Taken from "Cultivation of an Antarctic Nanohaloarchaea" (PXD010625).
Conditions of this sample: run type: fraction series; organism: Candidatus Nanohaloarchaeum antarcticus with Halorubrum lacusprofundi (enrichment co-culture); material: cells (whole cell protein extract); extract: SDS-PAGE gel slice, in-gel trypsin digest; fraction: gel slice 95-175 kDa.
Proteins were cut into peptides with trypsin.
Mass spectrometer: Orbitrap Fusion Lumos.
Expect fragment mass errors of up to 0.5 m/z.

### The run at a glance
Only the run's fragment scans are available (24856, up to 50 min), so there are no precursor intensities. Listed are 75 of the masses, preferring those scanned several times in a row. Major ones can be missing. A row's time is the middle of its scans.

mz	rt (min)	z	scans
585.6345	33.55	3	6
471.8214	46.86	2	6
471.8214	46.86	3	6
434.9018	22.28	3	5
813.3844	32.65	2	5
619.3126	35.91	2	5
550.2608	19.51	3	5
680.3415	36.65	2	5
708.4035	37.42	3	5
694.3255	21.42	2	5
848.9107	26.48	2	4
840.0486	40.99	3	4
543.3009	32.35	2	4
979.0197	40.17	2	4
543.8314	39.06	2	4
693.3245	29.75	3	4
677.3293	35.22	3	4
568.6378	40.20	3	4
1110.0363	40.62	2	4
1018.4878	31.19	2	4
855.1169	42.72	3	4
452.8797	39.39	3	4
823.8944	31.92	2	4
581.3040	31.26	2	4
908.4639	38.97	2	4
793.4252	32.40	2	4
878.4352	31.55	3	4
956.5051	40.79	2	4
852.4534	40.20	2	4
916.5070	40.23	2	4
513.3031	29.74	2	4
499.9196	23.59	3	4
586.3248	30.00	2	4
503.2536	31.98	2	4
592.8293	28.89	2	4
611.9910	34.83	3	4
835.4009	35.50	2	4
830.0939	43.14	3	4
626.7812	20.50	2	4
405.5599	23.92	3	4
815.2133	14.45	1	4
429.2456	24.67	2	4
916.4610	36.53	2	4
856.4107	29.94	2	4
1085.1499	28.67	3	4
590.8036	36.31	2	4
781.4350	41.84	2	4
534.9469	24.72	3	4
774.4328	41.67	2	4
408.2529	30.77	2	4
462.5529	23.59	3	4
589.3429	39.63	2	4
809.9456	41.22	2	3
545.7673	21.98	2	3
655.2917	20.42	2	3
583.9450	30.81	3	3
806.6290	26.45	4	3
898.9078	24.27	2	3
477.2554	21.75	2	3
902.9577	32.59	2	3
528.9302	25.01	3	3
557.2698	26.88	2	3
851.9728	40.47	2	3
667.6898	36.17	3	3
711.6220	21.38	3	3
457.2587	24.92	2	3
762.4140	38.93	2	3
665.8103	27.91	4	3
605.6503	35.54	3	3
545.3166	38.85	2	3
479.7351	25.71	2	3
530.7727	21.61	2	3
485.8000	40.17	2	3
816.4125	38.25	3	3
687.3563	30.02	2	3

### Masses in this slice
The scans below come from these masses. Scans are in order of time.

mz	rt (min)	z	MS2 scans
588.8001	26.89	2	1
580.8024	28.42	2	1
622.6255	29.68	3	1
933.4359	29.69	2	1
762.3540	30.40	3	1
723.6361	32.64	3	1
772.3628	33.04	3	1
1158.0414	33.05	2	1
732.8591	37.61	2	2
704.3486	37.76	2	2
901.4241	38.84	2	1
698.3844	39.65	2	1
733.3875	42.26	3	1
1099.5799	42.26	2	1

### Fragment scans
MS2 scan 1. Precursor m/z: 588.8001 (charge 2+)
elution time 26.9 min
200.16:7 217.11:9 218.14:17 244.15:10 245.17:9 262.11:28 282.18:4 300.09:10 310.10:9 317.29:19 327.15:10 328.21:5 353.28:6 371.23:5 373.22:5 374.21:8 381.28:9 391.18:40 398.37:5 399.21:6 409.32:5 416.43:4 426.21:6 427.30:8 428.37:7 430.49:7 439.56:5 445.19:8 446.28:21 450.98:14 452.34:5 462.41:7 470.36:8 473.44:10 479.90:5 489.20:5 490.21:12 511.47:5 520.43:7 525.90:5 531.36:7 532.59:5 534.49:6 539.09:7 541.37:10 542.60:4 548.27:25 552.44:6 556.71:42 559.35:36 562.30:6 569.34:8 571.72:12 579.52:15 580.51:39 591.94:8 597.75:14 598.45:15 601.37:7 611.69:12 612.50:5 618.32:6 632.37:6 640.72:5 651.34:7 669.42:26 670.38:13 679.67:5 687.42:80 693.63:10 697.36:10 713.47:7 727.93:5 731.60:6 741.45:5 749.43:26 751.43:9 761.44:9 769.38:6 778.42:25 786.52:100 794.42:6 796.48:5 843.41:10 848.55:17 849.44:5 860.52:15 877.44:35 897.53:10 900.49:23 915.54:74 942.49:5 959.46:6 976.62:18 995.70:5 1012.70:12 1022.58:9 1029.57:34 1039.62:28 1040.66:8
Peptide: M(ox)NEVQLEVAK (confidence 0.99)
Matched peaks: 218.14 y2, 317.29 y3, 446.28 y4, 559.35 y5, 687.42 y6, 786.52 y7, 915.54 y8, 1029.57 y9, 262.11 b2, 391.18 b3, 490.21 b4, 618.32 b5, 860.52 b7, 959.46 b8, 200.16 y2-H2O, 541.37 y5-H2O, 669.42 y6-H2O, 897.53 y8-H2O, 244.15 b2-H2O, 373.22 b3-H2O, 374.21 b3-NH3, 843.41 b7-NH3, 942.49 b8-NH3

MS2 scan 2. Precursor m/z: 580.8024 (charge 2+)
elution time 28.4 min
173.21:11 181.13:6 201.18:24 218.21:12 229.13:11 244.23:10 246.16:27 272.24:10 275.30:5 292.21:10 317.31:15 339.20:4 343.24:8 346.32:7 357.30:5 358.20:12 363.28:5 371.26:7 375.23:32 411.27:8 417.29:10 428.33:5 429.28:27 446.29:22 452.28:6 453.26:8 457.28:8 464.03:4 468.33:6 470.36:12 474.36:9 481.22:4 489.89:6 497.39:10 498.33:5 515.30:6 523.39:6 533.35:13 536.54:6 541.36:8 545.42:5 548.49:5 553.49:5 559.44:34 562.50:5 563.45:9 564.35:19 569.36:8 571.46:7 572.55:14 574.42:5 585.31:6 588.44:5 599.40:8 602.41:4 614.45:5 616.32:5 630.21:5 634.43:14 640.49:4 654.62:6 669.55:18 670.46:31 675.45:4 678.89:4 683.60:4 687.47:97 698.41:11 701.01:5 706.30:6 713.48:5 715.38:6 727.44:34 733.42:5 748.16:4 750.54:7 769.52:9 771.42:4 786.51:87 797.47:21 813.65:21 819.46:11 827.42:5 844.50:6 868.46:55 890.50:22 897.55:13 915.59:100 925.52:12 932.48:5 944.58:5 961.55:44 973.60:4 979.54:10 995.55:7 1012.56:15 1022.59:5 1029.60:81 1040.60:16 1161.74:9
Relative to scan 1, this peptide measures about 16.00 Da lighter. The peaks in common include that scan's y3, y4, y5, y6, y7, y8 and y9. Moved by the same mass: that scan's b2 to 246.16, b3 to 375.23, b4 to 474.36, b5 to 602.41, b7 to 844.50.
Peptide: MNEVQLEVAK (confidence 0.99)
Matched peaks: 317.31 y3, 446.29 y4, 559.44 y5, 687.47 y6, 786.51 y7, 915.59 y8, 1029.60 y9, 246.16 b2, 375.23 b3, 474.36 b4, 602.41 b5, 715.38 b6, 844.50 b7, 201.18 y2-NH3, 428.33 y4-H2O, 429.28 y4-NH3, 541.36 y5-H2O, 669.55 y6-H2O, 670.46 y6-NH3, 769.52 y7-NH3, 897.55 y8-H2O, 1012.56 y9-NH3, 229.13 b2-NH3, 358.20 b3-NH3, 457.28 b4-NH3, 585.31 b5-NH3, 698.41 b6-NH3, 827.42 b7-NH3, 925.52 b8-H2O, 218.21 y2 or a2

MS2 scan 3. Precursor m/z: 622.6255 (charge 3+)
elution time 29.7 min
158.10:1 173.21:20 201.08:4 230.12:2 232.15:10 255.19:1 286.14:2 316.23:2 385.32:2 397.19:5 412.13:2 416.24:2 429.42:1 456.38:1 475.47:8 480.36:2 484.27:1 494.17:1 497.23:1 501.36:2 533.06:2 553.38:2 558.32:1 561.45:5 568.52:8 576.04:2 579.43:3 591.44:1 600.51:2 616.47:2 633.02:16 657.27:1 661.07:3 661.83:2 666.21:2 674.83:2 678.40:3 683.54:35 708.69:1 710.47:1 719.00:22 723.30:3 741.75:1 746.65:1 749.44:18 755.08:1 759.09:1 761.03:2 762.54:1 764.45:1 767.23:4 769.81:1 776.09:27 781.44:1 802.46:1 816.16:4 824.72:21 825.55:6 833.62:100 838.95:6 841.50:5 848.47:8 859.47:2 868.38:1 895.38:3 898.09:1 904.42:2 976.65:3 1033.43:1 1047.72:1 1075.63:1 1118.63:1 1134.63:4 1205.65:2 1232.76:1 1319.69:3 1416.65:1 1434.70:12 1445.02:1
Peptide: SIDNATEADAVREFDGR (confidence 0.99)
Matched peaks: 232.15 y2, 475.47 y8^2, 568.52 y10^2, 633.02 y11^2, 683.54 y12^2, 719.00 y13^2, 776.09 y14^2, 833.62 y15^2, 201.08 b2, 501.36 b5, 173.21 a2, 824.72 y15-H2O^2 or y15-NH3^2

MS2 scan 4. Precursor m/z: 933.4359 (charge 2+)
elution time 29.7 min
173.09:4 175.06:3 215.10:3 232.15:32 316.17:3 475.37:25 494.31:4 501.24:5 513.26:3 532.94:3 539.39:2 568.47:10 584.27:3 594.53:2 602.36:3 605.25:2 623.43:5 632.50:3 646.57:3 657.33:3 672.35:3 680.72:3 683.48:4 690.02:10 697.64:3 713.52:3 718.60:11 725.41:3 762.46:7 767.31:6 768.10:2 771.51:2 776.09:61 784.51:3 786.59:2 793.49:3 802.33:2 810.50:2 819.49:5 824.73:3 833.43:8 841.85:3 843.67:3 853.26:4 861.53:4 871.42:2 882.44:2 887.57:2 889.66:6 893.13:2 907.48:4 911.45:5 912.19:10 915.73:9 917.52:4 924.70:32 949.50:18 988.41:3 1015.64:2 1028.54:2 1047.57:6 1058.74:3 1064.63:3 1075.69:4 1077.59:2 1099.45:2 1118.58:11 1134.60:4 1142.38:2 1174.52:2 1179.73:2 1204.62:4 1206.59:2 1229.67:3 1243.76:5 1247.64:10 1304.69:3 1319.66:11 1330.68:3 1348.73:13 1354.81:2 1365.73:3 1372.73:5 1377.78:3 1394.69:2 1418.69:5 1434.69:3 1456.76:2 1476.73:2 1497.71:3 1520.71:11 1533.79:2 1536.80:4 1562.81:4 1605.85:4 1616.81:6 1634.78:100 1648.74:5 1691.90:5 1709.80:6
The same neutral mass as scan 3, in a different charge state and at about the same time. The peaks in common include that scan's b5, y2, y8^2, y10^2, y14^2 and y15^2.
Peptide: SIDNATEADAVREFDGR (confidence 0.99)
Matched peaks: 175.06 y1, 232.15 y2, 494.31 y4, 623.43 y5, 949.50 y8, 475.37 y8^2, 1064.63 y9, 568.47 y10^2, 1365.73 y12, 776.09 y14^2, 833.43 y15^2, 316.17 b3, 501.24 b5, 602.36 b6, 802.33 b8, 917.52 b9, 988.41 b10, 1243.76 b12, 1372.73 b13, 1634.78 b15, 1691.90 b16, 215.10 y2-NH3, 605.25 y5-H2O, 762.46 y6-NH3, 861.53 y7-NH3, 1047.57 y9-NH3, 1118.58 y10-NH3, 1247.64 y11-NH3, 1348.73 y12-NH3, 1418.69 y13-H2O, 1533.79 y14-NH3, 1648.74 y15-NH3, 584.27 b6-H2O, 784.51 b8-H2O, 1616.81 b15-H2O, 173.09 a2, 924.70 p-H2O^2

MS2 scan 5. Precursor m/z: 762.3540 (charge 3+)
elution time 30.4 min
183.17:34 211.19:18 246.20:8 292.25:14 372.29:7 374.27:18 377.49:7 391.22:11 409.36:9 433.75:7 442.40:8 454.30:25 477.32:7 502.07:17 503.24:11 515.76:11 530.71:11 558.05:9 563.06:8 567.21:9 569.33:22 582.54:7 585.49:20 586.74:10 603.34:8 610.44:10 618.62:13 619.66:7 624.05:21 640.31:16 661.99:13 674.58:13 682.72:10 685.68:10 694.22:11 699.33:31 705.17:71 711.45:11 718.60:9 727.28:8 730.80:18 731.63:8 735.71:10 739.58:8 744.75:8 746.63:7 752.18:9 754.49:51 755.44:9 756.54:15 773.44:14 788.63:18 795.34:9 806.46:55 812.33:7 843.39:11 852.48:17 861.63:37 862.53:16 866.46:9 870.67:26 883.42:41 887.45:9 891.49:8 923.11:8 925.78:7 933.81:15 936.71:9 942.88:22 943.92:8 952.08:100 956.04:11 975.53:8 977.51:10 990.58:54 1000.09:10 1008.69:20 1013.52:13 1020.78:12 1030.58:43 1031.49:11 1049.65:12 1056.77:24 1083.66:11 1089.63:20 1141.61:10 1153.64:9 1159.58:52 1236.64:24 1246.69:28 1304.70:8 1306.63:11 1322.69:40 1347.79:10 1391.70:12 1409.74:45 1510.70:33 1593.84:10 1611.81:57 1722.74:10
Peptide: ATPIYQTTSYEFENADHAAR (confidence 0.99)
Matched peaks: 246.20 y2, 454.30 y4, 569.33 y5, 640.31 y6, 754.49 y7, 883.42 y8, 442.40 y8^2, 1030.58 y9, 1159.58 y10, 1322.69 y11, 661.99 y11^2, 1409.74 y12, 1510.70 y13, 1611.81 y14, 806.46 y14^2, 870.67 y15^2, 952.08 y16^2, 1008.69 y17^2, 1020.78 b18^2, 866.46 y8-NH3, 1013.52 y9-NH3, 1141.61 y10-H2O, 1304.70 y11-H2O, 1391.70 y12-H2O, 861.63 y15-H2O^2, 705.17 y18^3 or y12^2, 755.44 y7+i, 1031.49 y9+i

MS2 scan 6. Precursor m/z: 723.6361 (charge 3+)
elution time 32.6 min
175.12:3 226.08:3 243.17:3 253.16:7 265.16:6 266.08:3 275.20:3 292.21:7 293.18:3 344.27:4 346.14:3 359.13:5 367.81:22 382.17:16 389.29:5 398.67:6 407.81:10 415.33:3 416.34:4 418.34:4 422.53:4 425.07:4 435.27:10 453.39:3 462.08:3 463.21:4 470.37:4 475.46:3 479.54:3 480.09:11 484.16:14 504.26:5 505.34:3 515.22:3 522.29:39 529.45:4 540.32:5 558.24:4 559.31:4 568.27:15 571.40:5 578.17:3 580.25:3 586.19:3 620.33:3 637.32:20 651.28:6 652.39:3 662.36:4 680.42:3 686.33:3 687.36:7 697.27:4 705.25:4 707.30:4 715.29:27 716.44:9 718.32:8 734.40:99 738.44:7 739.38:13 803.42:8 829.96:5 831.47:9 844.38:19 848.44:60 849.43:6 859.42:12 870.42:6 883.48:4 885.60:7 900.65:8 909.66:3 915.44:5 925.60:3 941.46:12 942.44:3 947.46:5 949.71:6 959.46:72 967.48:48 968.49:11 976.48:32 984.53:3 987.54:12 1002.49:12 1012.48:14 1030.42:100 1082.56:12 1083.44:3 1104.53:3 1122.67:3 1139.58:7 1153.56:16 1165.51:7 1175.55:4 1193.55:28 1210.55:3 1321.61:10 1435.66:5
Peptide: DHEWFEDAYQNPDSPYR (confidence 0.99)
Matched peaks: 175.12 y1, 435.27 y3, 522.29 y4, 637.32 y5, 734.40 y6, 367.81 y6^2, 848.44 y7, 976.48 y8, 1139.58 y9, 1210.55 y10, 253.16 b2, 382.17 b3, 568.27 b4, 715.29 b5, 844.38 b6, 1030.42 b8, 1321.61 b10, 1435.66 b11, 504.26 y4-H2O, 620.33 y5-NH3, 831.47 y7-NH3, 697.27 b5-H2O, 941.46 b7-H2O, 1012.48 b8-H2O, 1193.55 b9 or y10-NH3, 716.44 b5+i, 849.43 y7+i, 942.44 b7-H2O+i

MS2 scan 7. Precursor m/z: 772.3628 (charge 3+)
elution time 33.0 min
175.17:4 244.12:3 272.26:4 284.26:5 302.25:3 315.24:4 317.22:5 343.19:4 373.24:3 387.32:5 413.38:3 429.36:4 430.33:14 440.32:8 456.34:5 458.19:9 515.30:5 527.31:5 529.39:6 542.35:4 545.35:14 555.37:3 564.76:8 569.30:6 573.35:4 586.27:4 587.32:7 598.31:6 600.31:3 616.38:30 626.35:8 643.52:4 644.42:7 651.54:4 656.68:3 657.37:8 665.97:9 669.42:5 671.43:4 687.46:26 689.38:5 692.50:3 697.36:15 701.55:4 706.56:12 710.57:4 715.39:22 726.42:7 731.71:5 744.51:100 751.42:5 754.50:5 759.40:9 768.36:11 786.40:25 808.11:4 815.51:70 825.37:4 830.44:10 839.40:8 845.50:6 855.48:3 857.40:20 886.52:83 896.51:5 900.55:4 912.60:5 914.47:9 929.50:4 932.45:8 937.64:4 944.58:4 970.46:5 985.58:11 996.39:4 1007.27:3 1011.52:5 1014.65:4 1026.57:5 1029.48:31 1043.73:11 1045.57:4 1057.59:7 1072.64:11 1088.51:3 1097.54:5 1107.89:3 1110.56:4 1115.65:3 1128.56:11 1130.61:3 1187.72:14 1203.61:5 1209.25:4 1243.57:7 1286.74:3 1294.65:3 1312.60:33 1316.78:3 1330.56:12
Peptide: EAAADEGAAAGDVDSVAAGAADIAAR (confidence 0.99)
Matched peaks: 175.17 y1, 317.22 y3, 430.33 y4, 545.35 y5, 616.38 y6, 687.46 y7, 744.51 y8, 815.51 y9, 886.52 y10, 985.58 y11, 1072.64 y12, 1187.72 y13, 1286.74 y14, 701.55 y15^2, 929.50 y21^2, 272.26 b3, 343.19 b4, 458.19 b5, 587.32 b6, 715.39 b8, 786.40 b9, 857.40 b10, 914.47 b11, 1029.48 b12, 1128.56 b13, 1243.57 b14, 1330.56 b15, 665.97 b15^2, 527.31 y5-H2O, 669.42 y7-H2O, 726.42 y8-H2O, 569.30 b6-H2O, 626.35 b7-H2O, 697.36 b8-H2O, 768.36 b9-H2O, 839.40 b10-H2O, 1110.56 b13-H2O, 1312.60 b15-H2O, 706.56 b16-H2O^2

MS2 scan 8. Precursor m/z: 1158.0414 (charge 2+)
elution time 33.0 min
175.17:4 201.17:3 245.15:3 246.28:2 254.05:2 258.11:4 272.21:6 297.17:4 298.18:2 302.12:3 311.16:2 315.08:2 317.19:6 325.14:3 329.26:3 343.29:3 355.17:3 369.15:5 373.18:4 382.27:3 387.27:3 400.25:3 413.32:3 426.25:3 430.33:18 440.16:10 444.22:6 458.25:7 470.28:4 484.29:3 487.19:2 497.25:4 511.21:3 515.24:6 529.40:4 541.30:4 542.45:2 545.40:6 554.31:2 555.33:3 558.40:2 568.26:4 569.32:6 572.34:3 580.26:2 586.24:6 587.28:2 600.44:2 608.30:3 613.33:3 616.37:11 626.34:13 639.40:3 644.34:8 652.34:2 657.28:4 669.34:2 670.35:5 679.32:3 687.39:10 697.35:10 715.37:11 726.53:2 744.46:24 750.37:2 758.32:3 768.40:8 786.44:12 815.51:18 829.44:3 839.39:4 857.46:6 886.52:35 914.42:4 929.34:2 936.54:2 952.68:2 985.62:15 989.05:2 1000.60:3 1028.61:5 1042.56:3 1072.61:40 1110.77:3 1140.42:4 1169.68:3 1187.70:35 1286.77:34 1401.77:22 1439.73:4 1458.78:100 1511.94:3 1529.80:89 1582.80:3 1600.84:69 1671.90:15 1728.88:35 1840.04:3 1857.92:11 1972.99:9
The same neutral mass as scan 7, at another charge and at about the same time. Shared peaks include that scan's y7, y8, y9, y10, y11, y12, y13 and y14.
Peptide: EAAADEGAAAGDVDSVAAGAADIAAR (confidence 0.99)
Matched peaks: 175.17 y1, 317.19 y3, 430.33 y4, 545.40 y5, 616.37 y6, 687.39 y7, 744.46 y8, 815.51 y9, 886.52 y10, 985.62 y11, 1072.61 y12, 1187.70 y13, 1286.77 y14, 1401.77 y15, 1458.78 y16, 1529.80 y17, 1600.84 y18, 1671.90 y19, 1728.88 y20, 1857.92 y21, 1972.99 y22, 201.17 b2, 272.21 b3, 343.29 b4, 458.25 b5, 587.28 b6, 644.34 b7, 715.37 b8, 786.44 b9, 857.46 b10, 914.42 b11, 413.32 y4-NH3, 669.34 y7-H2O, 670.35 y7-NH3, 726.53 y8-H2O, 1169.68 y13-H2O, 1582.80 y18-H2O, 1840.04 y21-H2O, 325.14 b4-H2O, 440.16 b5-H2O, 569.32 b6-H2O, 626.34 b7-H2O, 697.35 b8-H2O, 768.40 b9-H2O, 839.39 b10-H2O, 758.32 a9, 829.44 a10

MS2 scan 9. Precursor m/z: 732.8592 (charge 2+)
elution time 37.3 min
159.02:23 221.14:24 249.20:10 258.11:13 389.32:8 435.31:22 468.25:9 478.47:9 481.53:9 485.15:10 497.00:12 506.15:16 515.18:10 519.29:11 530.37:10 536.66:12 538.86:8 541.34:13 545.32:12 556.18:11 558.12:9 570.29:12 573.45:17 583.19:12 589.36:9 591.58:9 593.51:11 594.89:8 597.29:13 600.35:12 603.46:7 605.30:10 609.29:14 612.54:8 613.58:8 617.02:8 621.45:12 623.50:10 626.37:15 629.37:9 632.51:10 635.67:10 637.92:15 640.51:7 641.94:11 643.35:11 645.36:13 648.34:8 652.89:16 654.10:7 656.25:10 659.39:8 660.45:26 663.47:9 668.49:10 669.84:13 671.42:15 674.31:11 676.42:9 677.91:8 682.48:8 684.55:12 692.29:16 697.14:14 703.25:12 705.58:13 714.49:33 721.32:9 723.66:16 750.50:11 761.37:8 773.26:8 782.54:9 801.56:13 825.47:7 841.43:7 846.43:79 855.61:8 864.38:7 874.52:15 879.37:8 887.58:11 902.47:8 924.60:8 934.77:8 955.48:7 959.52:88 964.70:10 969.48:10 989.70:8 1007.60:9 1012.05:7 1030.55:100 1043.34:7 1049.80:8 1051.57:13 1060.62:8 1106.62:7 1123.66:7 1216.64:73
Peptide: TFWALDADLAE(cam)R (confidence 0.65); else TFWALD(cam)ADLAER (confidence 0.05)
Matched peaks under the best match: 545.32 y4, 660.45 y5, 846.43 y7, 959.52 y8, 1030.55 y9, 1216.64 y10, 682.48 y11^2, 249.20 b2, 435.31 b3, 506.15 b4, 643.35 y5-NH3, 902.47 b8-H2O, 221.14 a2, 159.02 Imm-W

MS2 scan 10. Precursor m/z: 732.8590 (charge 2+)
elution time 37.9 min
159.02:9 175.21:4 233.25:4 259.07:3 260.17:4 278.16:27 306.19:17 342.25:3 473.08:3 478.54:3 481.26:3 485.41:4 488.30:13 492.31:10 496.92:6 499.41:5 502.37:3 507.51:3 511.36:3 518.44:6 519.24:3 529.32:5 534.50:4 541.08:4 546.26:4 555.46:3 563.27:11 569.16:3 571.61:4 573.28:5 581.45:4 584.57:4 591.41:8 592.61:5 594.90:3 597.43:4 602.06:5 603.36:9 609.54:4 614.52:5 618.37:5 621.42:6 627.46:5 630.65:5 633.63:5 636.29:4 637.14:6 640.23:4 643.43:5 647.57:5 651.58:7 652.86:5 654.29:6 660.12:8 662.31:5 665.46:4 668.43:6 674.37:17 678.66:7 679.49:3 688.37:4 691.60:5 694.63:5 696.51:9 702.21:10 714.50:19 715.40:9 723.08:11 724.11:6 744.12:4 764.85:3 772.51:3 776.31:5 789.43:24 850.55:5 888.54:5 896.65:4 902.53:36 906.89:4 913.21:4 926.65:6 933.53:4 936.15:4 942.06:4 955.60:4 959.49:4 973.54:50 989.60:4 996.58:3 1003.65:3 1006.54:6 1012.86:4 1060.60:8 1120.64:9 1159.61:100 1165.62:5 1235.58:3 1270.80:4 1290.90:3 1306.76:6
Peptide: (cam)-TFWALDADLAER (confidence 0.85)
Matched peaks: 175.21 y1, 488.30 y4, 603.36 y5, 674.37 y6, 789.43 y7, 902.53 y8, 973.54 y9, 1159.61 y10, 1306.76 y11, 306.19 b2, 492.31 b3, 563.27 b4, 955.60 y9-H2O, 959.49 b8-H2O, 278.16 a2

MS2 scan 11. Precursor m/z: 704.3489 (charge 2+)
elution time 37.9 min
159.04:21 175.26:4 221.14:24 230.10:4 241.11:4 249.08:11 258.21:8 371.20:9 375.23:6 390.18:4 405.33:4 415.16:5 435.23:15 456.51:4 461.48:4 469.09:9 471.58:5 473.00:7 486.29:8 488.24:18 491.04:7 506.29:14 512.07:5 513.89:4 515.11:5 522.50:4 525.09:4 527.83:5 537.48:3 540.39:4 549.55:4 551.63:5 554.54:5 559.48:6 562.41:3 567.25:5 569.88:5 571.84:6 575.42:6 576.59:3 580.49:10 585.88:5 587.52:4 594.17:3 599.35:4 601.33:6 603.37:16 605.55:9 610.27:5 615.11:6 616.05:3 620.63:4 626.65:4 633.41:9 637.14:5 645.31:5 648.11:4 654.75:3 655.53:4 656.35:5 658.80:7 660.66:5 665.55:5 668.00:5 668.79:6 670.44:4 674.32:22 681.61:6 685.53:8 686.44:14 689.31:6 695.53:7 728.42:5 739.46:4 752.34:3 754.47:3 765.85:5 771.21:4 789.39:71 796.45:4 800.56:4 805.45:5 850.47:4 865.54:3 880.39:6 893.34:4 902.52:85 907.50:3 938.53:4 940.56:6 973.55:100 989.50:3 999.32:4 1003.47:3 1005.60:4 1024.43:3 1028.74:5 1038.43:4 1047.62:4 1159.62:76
Compared with scan 10, this peptide measures about 57.02 Da lighter. Recurring here: that scan's y1, y5, y6, y7, y8, y9 and y10. Shifted by that mass: that scan's b2 to 249.08, b3 to 435.23, b4 to 506.29.
Peptide: TFWALDADLAER (confidence 0.99)
Matched peaks: 175.26 y1, 375.23 y3, 603.37 y5, 674.32 y6, 789.39 y7, 902.52 y8, 973.55 y9, 1159.62 y10, 580.49 y10^2, 249.08 b2, 435.23 b3, 506.29 b4, 805.45 b7, 656.35 y6-H2O, 601.33 b5-H2O, 221.14 a2, 488.24 b4-H2O or y4, 159.04 Imm-W

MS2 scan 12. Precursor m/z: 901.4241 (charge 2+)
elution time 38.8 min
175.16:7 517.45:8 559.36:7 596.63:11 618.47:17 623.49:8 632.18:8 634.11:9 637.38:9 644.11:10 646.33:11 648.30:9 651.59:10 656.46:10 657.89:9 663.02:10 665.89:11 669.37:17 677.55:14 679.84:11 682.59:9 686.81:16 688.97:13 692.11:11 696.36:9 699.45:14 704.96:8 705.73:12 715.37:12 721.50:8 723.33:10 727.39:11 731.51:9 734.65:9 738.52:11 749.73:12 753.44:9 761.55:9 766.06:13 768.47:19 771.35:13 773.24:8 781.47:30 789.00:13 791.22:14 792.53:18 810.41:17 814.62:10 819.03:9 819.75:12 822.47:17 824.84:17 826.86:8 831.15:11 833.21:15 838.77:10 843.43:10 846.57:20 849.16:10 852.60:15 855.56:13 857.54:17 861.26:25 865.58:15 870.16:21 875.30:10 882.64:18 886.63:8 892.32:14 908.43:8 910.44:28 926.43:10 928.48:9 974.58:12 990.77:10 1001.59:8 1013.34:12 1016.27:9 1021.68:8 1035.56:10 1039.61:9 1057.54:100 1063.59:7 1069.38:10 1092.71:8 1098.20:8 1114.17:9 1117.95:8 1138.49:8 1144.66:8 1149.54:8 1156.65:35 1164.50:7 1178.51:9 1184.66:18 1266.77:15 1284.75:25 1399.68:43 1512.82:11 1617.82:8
Peptide: GMSLEQVFEYTNIDR (confidence 0.99)
Matched peaks: 175.16 y1, 517.45 y4, 618.47 y5, 781.47 y6, 910.44 y7, 1057.54 y8, 1156.65 y9, 1284.75 y10, 646.33 b6, 1021.68 b9, 1184.66 b10, 1399.68 b12, 1512.82 b13, 1039.61 y8-H2O, 727.39 b7-H2O

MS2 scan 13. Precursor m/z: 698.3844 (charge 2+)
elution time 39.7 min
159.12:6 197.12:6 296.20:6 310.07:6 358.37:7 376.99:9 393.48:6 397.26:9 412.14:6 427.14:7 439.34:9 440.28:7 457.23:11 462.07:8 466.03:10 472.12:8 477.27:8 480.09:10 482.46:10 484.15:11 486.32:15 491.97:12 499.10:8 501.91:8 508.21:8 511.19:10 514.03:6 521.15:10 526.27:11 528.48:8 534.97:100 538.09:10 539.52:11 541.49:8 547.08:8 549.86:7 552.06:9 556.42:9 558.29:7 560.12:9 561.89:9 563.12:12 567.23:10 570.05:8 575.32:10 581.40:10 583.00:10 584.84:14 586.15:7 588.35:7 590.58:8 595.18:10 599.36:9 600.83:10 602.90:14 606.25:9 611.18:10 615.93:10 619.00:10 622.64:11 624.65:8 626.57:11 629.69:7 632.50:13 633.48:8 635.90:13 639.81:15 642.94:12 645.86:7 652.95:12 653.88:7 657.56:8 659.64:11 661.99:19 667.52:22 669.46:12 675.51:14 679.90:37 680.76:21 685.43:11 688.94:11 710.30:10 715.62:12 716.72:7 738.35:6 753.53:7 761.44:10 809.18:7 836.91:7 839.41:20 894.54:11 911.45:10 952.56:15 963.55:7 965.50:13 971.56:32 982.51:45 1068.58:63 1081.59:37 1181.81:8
Peptide: LTLPPLWVDADR (confidence 0.35)
Matched peaks: 575.32 y5, 761.44 y6, 971.56 y8, 486.32 y8^2, 1068.58 y9, 534.97 y9^2, 1181.81 y10, 558.29 y5-NH3, 197.12 b2-H2O, 397.26 a4, 159.12 Imm-W

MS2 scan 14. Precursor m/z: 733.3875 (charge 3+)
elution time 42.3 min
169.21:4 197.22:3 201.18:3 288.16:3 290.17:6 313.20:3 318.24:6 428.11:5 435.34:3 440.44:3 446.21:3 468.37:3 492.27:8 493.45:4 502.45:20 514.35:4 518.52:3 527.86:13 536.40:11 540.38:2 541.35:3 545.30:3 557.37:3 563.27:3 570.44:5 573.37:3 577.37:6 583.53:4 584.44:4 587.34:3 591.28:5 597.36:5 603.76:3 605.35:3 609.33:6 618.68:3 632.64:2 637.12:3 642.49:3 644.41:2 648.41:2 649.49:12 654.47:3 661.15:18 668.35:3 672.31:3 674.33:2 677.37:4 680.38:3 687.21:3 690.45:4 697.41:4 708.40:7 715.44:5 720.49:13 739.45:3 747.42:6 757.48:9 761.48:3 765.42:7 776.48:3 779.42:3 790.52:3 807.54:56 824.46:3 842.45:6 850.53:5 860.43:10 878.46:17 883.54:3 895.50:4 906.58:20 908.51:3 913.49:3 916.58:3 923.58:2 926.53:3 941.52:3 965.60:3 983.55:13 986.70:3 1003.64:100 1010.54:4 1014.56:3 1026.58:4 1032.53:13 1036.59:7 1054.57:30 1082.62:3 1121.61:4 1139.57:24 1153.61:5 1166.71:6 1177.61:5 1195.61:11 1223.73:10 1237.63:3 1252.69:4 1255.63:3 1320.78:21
Peptide: TGESAYVGLPGYPVSALTIFR (confidence 0.99)
Matched peaks: 435.34 y3, 536.40 y4, 649.49 y5, 720.49 y6, 807.54 y7, 906.58 y8, 1003.64 y9, 502.45 y9^2, 1166.71 y10, 1223.73 y11, 1320.78 y12, 661.15 y12^2, 288.16 b3, 446.21 b5, 609.33 b6, 708.40 b7, 765.42 b8, 878.46 b9, 1032.53 b11, 1195.61 b12, 790.52 y7-NH3, 591.28 b6-H2O, 747.42 b8-H2O, 860.43 b9-H2O, 1014.56 b11-H2O, 1177.61 b12-H2O

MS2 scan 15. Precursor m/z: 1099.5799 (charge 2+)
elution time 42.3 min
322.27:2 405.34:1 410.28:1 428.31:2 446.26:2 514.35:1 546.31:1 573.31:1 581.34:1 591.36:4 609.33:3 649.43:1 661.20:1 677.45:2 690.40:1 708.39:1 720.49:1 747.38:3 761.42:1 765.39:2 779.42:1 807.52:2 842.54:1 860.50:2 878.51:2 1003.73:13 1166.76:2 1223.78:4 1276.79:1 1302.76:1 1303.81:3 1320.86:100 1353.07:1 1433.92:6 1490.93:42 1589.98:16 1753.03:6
Same neutral mass as scan 14, in a different charge state and at about the same time. Recurring here: that scan's b9, y5, y6, y7, y9, y10, y11 and y12.
Peptide: TGESAYVGLPGYPVSALTIFR (confidence 0.99)
Matched peaks: 322.27 y2, 649.43 y5, 720.49 y6, 807.52 y7, 1003.73 y9, 1166.76 y10, 1223.78 y11, 1320.86 y12, 1433.92 y13, 1490.93 y14, 1589.98 y15, 1753.03 y16, 446.26 b5, 609.33 b6, 708.39 b7, 765.39 b8, 878.51 b9, 1302.76 y12-H2O, 1303.81 y12-NH3, 591.36 b6-H2O, 690.40 b7-H2O, 747.38 b8-H2O, 860.50 b9-H2O

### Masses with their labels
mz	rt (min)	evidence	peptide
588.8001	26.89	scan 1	M(ox)NEVQLEVAK
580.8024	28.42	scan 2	MNEVQLEVAK
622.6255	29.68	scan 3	SIDNATEADAVREFDGR
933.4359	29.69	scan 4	SIDNATEADAVREFDGR
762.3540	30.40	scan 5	ATPIYQTTSYEFENADHAAR
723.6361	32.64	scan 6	DHEWFEDAYQNPDSPYR
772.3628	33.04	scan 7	EAAADEGAAAGDVDSVAAGAADIAAR
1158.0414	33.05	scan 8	EAAADEGAAAGDVDSVAAGAADIAAR
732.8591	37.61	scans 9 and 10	(cam)-TFWALDADLAER
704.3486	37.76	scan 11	TFWALDADLAER
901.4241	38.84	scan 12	GMSLEQVFEYTNIDR
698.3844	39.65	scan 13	LTLPPLWVDADR (only a guess)
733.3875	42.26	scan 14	TGESAYVGLPGYPVSALTIFR
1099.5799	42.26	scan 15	TGESAYVGLPGYPVSALTIFR